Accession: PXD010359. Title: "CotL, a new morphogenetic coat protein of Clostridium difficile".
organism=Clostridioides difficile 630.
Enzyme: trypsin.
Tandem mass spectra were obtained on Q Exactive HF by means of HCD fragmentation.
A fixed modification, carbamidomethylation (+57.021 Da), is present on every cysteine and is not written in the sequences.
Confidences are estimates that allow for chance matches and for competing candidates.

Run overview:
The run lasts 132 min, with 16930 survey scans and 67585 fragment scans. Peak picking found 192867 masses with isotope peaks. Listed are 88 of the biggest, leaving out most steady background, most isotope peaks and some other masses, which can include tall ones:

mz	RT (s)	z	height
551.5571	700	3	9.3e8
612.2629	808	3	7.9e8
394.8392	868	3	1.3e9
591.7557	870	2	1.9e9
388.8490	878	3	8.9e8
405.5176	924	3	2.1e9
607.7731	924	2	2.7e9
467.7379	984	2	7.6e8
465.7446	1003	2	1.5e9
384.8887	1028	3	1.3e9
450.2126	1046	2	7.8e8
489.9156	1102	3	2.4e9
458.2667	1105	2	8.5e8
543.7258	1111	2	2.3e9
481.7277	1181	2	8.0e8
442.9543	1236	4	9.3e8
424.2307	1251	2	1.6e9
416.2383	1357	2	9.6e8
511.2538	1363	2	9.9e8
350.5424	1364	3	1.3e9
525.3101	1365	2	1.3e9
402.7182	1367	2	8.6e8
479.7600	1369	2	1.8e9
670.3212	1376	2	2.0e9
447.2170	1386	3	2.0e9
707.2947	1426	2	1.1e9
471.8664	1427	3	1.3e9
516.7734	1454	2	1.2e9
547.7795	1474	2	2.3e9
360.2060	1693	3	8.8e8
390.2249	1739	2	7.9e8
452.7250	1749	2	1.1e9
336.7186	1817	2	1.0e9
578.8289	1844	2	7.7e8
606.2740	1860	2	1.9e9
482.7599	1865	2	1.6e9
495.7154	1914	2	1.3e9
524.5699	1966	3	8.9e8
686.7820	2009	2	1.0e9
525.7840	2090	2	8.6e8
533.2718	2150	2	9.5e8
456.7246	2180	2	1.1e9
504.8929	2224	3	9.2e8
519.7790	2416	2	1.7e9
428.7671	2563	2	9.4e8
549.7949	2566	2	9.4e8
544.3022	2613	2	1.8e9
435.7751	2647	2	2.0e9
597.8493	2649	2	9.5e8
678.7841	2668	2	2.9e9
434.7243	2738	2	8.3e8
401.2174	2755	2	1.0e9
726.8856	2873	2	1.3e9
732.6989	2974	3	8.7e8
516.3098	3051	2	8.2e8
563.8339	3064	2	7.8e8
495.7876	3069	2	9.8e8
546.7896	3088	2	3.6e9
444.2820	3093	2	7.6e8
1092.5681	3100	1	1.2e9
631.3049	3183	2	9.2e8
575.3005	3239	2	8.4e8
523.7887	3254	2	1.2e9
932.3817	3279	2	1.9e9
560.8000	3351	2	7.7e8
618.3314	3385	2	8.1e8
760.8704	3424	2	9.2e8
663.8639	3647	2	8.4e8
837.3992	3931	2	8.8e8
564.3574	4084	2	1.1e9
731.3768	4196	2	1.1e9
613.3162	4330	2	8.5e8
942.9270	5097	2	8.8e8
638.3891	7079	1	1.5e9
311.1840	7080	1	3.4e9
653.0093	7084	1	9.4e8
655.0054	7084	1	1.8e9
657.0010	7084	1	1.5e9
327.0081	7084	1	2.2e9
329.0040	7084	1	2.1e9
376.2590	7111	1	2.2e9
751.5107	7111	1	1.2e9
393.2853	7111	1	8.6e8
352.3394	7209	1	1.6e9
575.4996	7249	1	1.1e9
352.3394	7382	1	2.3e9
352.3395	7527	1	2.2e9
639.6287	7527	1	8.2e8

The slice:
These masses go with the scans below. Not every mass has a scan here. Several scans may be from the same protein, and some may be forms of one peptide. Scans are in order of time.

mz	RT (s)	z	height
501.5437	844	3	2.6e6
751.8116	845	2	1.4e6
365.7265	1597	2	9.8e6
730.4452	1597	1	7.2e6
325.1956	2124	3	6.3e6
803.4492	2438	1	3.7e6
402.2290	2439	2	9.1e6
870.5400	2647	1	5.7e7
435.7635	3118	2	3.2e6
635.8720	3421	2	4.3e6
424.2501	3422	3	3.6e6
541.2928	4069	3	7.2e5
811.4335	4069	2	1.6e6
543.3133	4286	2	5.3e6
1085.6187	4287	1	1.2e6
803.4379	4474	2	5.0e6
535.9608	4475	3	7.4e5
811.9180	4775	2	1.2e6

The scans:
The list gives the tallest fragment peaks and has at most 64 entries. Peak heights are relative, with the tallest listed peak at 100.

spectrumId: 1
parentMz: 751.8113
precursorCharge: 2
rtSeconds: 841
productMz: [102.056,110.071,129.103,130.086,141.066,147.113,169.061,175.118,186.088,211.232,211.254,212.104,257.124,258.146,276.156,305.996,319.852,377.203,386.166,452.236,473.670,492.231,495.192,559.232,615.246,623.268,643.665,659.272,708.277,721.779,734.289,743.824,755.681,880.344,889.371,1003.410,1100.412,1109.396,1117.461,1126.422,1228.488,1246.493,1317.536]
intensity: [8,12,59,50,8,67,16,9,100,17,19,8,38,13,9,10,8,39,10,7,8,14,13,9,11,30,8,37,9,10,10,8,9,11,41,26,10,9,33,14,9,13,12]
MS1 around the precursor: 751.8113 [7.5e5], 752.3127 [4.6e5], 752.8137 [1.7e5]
Hits:
* ANAENNHEMDTEK | 99%
Protein: Large ribosomal subunit protein uL22 (rplV, Q18CG1)
Fragment assignments: immonium E = 102.056, immonium H = 110.071, y1-18 = 129.103, y1-17 = 130.086, y1 = 147.113, b2-17 = 169.061, b2 = 186.088, b3 = 257.124, y2-18 = 258.146, y2 = 276.156, y3 = 377.203, b4 = 386.166, y4 = 492.231, ENNH internal = 495.192, y9^2+ = 559.232, y10-17^2+ = 615.246, y5 = 623.268, y11^2+ = 659.272, b7-17 = 734.289, b8 = 880.344, y7 = 889.371, y8 = 1003.410, b10-17 = 1109.396, y9 = 1117.461, b10 = 1126.422, y10-18 = 1228.488, y10 = 1246.493, y11 = 1317.536

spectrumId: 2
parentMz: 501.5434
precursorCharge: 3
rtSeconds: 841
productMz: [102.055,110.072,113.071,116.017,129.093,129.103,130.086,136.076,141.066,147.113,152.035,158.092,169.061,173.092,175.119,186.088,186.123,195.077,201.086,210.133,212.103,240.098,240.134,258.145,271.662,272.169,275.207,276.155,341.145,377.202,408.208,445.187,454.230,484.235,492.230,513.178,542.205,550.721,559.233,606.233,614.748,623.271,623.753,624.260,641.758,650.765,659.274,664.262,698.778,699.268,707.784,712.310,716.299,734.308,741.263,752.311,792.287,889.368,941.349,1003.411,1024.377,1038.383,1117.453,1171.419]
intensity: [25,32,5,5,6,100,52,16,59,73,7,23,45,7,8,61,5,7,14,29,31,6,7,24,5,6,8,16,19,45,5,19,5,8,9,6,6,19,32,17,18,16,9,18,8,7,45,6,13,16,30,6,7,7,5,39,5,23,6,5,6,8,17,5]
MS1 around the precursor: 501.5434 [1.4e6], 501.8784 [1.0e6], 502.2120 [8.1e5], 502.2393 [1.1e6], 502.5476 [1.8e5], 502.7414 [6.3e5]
Same neutral mass as scan 1, at another charge and at about the same time. Recurring here: scan 1's y3, y4, y5, y7, y8, y9, y9^2+ and y11^2+.
Hits:
* ANAENNHEMDTEK | 99%
Protein: Large ribosomal subunit protein uL22 (rplV, Q18CG1)
Fragment assignments: immonium E = 102.055, immonium H = 110.072, y1-18 = 129.103, y1-17 = 130.086, y1 = 147.113, a2 = 158.092, b2-17 = 169.061, AE-28 internal = 173.092, b2 = 186.088, AE internal = 201.086, b3-17 = 240.098, y2-18 = 258.145, y2 = 276.155, y3 = 377.202, y7^2+ = 445.187, y4 = 492.230, HEMD internal = 513.178, y9-17^2+ = 550.721, y9^2+ = 559.233, y10-18^2+ = 614.748, y5 = 623.271, y10^2+ = 623.753, y11-17^2+ = 650.765, y11^2+ = 659.274, y12-17^2+ = 707.784, y12^2+ = 716.299, y6-18 = 734.308, y6 = 752.311, y7 = 889.368, y8 = 1003.411, y9 = 1117.453

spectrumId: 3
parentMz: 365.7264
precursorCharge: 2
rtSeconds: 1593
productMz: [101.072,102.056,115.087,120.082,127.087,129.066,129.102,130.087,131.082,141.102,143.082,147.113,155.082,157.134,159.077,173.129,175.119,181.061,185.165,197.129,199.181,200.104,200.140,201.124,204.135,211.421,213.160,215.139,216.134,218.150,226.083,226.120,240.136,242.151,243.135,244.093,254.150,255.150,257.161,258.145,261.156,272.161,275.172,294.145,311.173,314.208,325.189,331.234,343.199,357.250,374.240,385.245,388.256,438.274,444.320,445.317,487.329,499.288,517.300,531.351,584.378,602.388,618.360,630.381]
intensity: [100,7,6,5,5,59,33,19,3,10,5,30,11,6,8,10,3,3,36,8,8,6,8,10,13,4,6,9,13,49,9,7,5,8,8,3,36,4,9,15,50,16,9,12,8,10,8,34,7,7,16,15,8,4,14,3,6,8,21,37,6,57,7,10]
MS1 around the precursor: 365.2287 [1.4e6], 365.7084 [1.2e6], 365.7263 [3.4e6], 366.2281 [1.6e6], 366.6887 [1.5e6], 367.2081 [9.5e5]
Hits:
* GAASIIAK | 95%
Protein: Large ribosomal subunit protein uL22 (rplV, Q18CG1)
Fragment assignments: a2 = 101.072, AA-28 internal = 115.087, b2 = 129.066, y1-18 = 129.102, y1-17 = 130.087, AS-28 internal = 131.082, AA internal = 143.082, y1 = 147.113, AS internal = 159.077, b3 = 200.104, y2-18 = 200.140, y2-17 = 201.124, y2 = 218.150, ASI-18 internal = 254.150, ASI internal = 272.161, y3-17 = 314.208, y3 = 331.234, AASI internal = 343.199, ASII internal = 385.245, y4 = 444.320, y5 = 531.351, y6-18 = 584.378, y6 = 602.388

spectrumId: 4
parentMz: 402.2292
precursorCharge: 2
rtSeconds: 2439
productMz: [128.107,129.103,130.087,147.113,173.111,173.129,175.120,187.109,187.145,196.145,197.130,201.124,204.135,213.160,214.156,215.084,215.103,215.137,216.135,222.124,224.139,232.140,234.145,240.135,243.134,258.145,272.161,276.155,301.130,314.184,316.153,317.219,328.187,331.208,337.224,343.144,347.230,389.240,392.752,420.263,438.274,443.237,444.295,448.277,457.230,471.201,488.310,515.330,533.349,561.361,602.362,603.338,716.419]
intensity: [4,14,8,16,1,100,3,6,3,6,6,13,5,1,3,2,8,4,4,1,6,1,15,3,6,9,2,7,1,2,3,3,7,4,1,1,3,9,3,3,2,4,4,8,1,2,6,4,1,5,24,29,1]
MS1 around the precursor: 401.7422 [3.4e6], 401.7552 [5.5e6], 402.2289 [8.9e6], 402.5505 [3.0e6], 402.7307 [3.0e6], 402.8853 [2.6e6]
Hits:
* SLDVLEK | 99%
Protein: ATP/GTP-binding protein (CD630_21540, Q185U1)
Fragment assignments: y1-18 = 129.103, y1-17 = 130.087, y1 = 147.113, a2 = 173.129, DV-28 internal = 187.109, b2 = 201.124, VL internal = 213.160, DV internal = 215.103, LE-28 internal = 215.137, LE internal = 243.134, y2-18 = 258.145, y2 = 276.155, b3 = 316.153, LDV internal = 328.187, y3 = 389.240, DVLE internal = 457.230, y4 = 488.310, y5 = 603.338, y6 = 716.419

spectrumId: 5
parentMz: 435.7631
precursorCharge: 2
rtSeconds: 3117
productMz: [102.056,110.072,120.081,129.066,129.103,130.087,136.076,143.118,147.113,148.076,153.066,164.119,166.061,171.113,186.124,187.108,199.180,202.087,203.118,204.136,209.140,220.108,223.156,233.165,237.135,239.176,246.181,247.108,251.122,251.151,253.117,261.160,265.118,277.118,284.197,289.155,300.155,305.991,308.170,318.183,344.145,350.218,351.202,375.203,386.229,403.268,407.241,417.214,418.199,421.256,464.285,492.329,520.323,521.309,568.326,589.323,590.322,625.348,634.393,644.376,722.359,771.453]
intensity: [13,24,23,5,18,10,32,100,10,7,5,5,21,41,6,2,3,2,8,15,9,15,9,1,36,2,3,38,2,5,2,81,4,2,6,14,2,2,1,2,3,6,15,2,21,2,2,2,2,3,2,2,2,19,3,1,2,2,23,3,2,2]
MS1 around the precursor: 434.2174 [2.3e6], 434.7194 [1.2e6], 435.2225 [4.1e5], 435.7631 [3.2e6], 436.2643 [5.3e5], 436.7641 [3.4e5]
Hits:
* VHIGLFGK | 99%
Protein: ATP/GTP-binding protein (CD630_21540, Q185U1)
Fragment assignments: immonium H = 110.072, immonium F = 120.081, y1-18 = 129.103, y1-17 = 130.087, IG-28 internal = 143.118, y1 = 147.113, IG internal = 171.113, y2-18 = 186.124, y2-17 = 187.108, y2 = 204.136, a2 = 209.140, HI-28 internal = 223.156, b2 = 237.135, HI internal = 251.151, y5^2+ = 261.160, IGL internal = 284.197, HIG internal = 308.170, GLF internal = 318.183, b3 = 350.218, y3 = 351.202, GLFG internal = 375.203, y7^2+ = 386.229, b4 = 407.241, HIGL internal = 421.256, y4 = 464.285, a5 = 492.329, b5 = 520.323, y5 = 521.309, y6 = 634.393, y7 = 771.453

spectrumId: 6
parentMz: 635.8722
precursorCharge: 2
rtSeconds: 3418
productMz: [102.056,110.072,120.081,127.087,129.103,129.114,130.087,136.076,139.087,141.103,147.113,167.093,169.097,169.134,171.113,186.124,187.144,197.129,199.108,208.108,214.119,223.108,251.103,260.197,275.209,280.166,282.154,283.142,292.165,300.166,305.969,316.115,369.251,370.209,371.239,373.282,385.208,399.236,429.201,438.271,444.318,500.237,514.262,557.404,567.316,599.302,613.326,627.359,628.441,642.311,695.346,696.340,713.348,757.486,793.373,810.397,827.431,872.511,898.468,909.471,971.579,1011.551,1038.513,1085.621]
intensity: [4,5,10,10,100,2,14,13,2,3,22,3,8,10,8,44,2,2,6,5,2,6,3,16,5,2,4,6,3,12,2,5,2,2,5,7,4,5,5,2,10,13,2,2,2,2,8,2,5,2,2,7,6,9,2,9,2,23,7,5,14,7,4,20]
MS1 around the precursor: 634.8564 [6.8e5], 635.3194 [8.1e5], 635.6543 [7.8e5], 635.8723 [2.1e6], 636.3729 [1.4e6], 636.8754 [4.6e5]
Hits:
* GKNVDEALAILK | 99%
Protein: Large ribosomal subunit protein uL22 (rplV, Q18CG1)
Fragment assignments: immonium E = 102.056, y1-18 = 129.103, y1-17 = 130.087, y1 = 147.113, b2-17 = 169.097, b2 = 186.124, NV internal = 214.119, y2 = 260.197, b3-18 = 282.154, b3-17 = 283.142, b3 = 300.166, DEA internal = 316.115, ALAI internal = 369.251, a4 = 371.239, y3 = 373.282, EALA internal = 385.208, b4 = 399.236, DEAL internal = 429.201, y4 = 444.318, b5 = 514.262, y5 = 557.404, p-17^2+ = 627.359, y6 = 628.441, y7 = 757.486, b8-17 = 810.397, b8 = 827.431, y8 = 872.511, b9 = 898.468, y9 = 971.579, b10 = 1011.551, y10 = 1085.621

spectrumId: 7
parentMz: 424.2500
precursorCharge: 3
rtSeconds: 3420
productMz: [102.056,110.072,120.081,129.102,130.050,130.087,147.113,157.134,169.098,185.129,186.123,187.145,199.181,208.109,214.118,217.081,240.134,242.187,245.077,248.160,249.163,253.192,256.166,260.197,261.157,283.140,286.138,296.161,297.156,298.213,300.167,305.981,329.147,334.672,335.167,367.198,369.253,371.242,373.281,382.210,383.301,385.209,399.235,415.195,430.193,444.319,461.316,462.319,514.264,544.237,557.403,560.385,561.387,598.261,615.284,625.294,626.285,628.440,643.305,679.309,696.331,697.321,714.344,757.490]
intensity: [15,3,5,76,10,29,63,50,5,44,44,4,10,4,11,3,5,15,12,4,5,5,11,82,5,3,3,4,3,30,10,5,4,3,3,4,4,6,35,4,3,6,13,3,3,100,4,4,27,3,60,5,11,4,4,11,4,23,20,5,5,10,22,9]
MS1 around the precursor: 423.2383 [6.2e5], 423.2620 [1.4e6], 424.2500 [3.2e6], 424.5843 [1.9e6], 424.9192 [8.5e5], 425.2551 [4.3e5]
The same neutral mass as scan 6, at another charge and at about the same time. Recurring here: scan 6's b5, y1, y2, y3, y4, y5, y6 and y7.
Hits:
* GKNVDEALAILK | 99%
Protein: Large ribosomal subunit protein uL22 (rplV, Q18CG1)
Fragment assignments: immonium E = 102.056, y1-18 = 129.102, y1-17 = 130.087, y1 = 147.113, AL-28 internal = 157.134, b2-17 = 169.098, AL internal = 185.129, b2 = 186.123, y3^2+ = 187.145, NV internal = 214.118, DE-28 internal = 217.081, y2-18 = 242.187, DE internal = 245.077, ALA internal = 256.166, y2 = 260.197, b3-17 = 283.140, LAI internal = 298.213, b3 = 300.167, NVD internal = 329.147, ALAI internal = 369.253, a4 = 371.242, y3 = 373.281, b4-17 = 382.210, EALA internal = 385.209, b4 = 399.235, y4 = 444.319, b5 = 514.264, y5 = 557.403, b6-18 = 625.294, b6-17 = 626.285, y6 = 628.440, b6 = 643.305, b7-18 = 696.331, b7-17 = 697.321, b7 = 714.344, y7 = 757.490

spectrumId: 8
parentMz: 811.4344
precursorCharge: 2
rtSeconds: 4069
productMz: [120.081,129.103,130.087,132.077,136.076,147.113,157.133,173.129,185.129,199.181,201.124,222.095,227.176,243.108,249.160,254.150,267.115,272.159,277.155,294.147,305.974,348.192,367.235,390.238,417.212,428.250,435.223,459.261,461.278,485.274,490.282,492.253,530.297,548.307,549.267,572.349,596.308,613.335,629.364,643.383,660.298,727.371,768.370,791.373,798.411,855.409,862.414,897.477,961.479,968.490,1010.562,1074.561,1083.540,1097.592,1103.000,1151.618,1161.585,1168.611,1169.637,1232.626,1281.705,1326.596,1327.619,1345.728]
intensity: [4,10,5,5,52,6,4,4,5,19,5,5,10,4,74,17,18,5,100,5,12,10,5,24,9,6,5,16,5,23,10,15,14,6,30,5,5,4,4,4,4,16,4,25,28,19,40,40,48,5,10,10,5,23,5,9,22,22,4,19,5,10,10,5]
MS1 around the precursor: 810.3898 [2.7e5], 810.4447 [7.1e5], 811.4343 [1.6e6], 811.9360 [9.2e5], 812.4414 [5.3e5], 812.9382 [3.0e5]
Hits:
* LYIASIVANQGPTM(ox)K | 99%
Protein: Large ribosomal subunit protein uL22 (rplV, Q18CG1)
Fragment assignments: y1-18 = 129.103, y1-17 = 130.087, immonium Y = 136.076, y1 = 147.113, IA-28 internal = 157.133, SI-28 internal = 173.129, IA internal = 185.129, SI internal = 201.124, NQ internal = 243.108, a2 = 249.160, IAS-18 internal = 254.150, IAS internal = 272.159, b2 = 277.155, y2 = 294.147, YIA internal = 348.192, b3 = 390.238, y4-64 = 428.250, YIAS internal = 435.223, b4 = 461.278, y5-64 = 485.274, y4 = 492.253, b5-18 = 530.297, b5 = 548.307, y5 = 549.267, y6-64 = 613.335, b6-18 = 643.383, y6-17 = 660.298, y7-64 = 727.371, y7 = 791.373, y8-64 = 798.411, y8 = 862.414, y9-64 = 897.477, y9 = 961.479, y10-64 = 1010.562, y10 = 1074.561, y11-64 = 1097.592, y11 = 1161.585, y12 = 1232.626, y13 = 1345.728
Looks chimeric with: MYDENLSYDMALR (2+, m/z 810.86): y4 = 490.282, y6 = 768.370, y7 = 855.409, y8 = 968.490, y11 = 1326.596

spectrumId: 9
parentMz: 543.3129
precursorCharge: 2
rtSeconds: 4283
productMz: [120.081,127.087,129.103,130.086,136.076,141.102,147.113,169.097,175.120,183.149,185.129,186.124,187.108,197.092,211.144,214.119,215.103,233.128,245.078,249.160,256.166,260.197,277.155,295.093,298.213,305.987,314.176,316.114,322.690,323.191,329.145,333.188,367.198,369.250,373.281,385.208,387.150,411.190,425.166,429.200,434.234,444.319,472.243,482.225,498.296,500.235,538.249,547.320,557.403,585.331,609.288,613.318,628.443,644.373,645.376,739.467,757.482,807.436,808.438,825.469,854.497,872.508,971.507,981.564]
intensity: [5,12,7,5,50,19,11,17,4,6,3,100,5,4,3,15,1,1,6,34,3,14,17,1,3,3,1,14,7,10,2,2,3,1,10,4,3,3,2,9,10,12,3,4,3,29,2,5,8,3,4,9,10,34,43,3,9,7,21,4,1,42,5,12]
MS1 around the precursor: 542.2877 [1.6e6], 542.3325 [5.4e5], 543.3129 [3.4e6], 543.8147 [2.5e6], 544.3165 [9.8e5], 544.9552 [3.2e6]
Compared with scan 7, this peptide measures about 185.12 Da lighter. The peaks in common include that scan's y1, y2, y3, y4, y5, y6 and y7. Shifted by that mass: scan 7's b4 to 214.119 (b2 here), b5 to 329.145 (b3 here).
Hits:
* NVDEALAILK | 99%
Protein: Large ribosomal subunit protein uL22 (rplV, Q18CG1)
Fragment assignments: y1-18 = 129.103, y1-17 = 130.086, y1 = 147.113, a2 = 186.124, b2-17 = 197.092, b2 = 214.119, ALA internal = 256.166, y2 = 260.197, LAI internal = 298.213, DEA internal = 316.114, b3 = 329.145, ALAI internal = 369.250, y3 = 373.281, EALA internal = 385.208, DEAL internal = 429.200, y4 = 444.319, y5 = 557.403, y6 = 628.443, y7-18 = 739.467, y7 = 757.482, y8-18 = 854.497, y8 = 872.508

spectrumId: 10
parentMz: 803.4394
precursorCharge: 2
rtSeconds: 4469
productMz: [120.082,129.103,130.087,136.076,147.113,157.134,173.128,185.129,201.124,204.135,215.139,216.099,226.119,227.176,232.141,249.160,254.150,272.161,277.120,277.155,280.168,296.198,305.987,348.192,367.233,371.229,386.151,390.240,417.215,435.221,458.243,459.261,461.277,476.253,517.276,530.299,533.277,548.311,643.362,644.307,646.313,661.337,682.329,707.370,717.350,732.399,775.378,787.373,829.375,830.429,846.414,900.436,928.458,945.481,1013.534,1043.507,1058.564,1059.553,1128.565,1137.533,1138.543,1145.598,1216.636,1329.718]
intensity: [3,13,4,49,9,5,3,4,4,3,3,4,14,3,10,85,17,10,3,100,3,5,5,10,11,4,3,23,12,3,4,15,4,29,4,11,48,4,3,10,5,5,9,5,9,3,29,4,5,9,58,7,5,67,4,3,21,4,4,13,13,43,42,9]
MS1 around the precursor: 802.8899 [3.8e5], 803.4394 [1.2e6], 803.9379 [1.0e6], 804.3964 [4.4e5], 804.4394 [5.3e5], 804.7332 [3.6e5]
Compared with scan 8, this peptide measures about 15.99 Da lighter. Shared peaks include scan 8's b2, b3, b4, b5 and y1. Shifted by that mass: scan 8's y4 to 476.253, y5 to 533.277, y7 to 775.378, y8 to 846.414, y9 to 945.481.
Hits:
* LYIASIVANQGPTMK | 99%
Protein: Large ribosomal subunit protein uL22 (rplV, Q18CG1)
Fragment assignments: y1-18 = 129.103, y1-17 = 130.087, immonium Y = 136.076, y1 = 147.113, IA-28 internal = 157.134, SI-28 internal = 173.128, IA internal = 185.129, SI internal = 201.124, a2 = 249.160, IAS-18 internal = 254.150, IAS internal = 272.161, b2 = 277.155, YIA internal = 348.192, ASIV internal = 371.229, b3 = 390.240, YIAS internal = 435.221, y4-18 = 458.243, b4 = 461.277, y4 = 476.253, b5-18 = 530.299, y5 = 533.277, b5 = 548.311, y6-17 = 644.307, y6 = 661.337, y7 = 775.378, y8 = 846.414, y9-17 = 928.458, y9 = 945.481, y10 = 1058.564, y11-17 = 1128.565, y11 = 1145.598, y12 = 1216.636, y13 = 1329.718

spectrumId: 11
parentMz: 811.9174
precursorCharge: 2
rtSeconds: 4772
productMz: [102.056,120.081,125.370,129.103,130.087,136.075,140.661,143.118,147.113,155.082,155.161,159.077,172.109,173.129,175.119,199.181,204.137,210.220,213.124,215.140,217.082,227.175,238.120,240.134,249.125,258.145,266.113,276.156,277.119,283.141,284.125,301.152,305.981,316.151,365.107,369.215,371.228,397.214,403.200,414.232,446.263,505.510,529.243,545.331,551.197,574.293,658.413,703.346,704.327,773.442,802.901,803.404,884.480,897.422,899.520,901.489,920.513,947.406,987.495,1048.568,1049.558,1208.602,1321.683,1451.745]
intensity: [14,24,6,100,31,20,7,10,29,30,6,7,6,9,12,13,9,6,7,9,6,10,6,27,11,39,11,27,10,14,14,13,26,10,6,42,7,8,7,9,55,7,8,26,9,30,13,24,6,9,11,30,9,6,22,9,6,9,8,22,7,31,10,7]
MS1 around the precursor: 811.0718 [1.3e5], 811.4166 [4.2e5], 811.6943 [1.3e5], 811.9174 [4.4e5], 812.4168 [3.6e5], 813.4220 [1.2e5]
Hits: no peptide assigned

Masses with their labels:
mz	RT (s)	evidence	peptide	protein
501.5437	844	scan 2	ANAENNHEMDTEK	rplV
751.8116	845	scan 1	ANAENNHEMDTEK	rplV
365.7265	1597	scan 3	GAASIIAK	rplV
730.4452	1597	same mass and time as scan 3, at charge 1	GAASIIAK	rplV
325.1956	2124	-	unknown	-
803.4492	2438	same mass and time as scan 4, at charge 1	SLDVLEK	ATP/GTP-binding protein (Q185U1)
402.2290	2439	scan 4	SLDVLEK	ATP/GTP-binding protein (Q185U1)
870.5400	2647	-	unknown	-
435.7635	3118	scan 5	VHIGLFGK	ATP/GTP-binding protein (Q185U1)
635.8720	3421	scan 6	GKNVDEALAILK	rplV
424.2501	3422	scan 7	GKNVDEALAILK	rplV
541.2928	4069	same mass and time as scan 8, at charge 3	LYIASIVANQGPTM(ox)K	rplV
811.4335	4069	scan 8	LYIASIVANQGPTM(ox)K	rplV
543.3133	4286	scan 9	NVDEALAILK	rplV
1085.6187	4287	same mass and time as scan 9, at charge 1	NVDEALAILK	rplV
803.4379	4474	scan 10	LYIASIVANQGPTMK	rplV
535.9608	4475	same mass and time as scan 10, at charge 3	LYIASIVANQGPTMK	rplV
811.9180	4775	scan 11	unknown	-

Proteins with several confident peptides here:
- Scans 1, 2, 3, 6, 7, 8, 9 and 10: 5 peptides of Large ribosomal subunit protein uL22 (rplV, Q18CG1). These scans cover residues 26-37, 42-49 and 56-83 of its 111 residues.
- Scans 4 and 5: 2 peptides of ATP/GTP-binding protein (CD630_21540, Q185U1). These scans cover residues 12-19 and 84-90 of its 402 residues.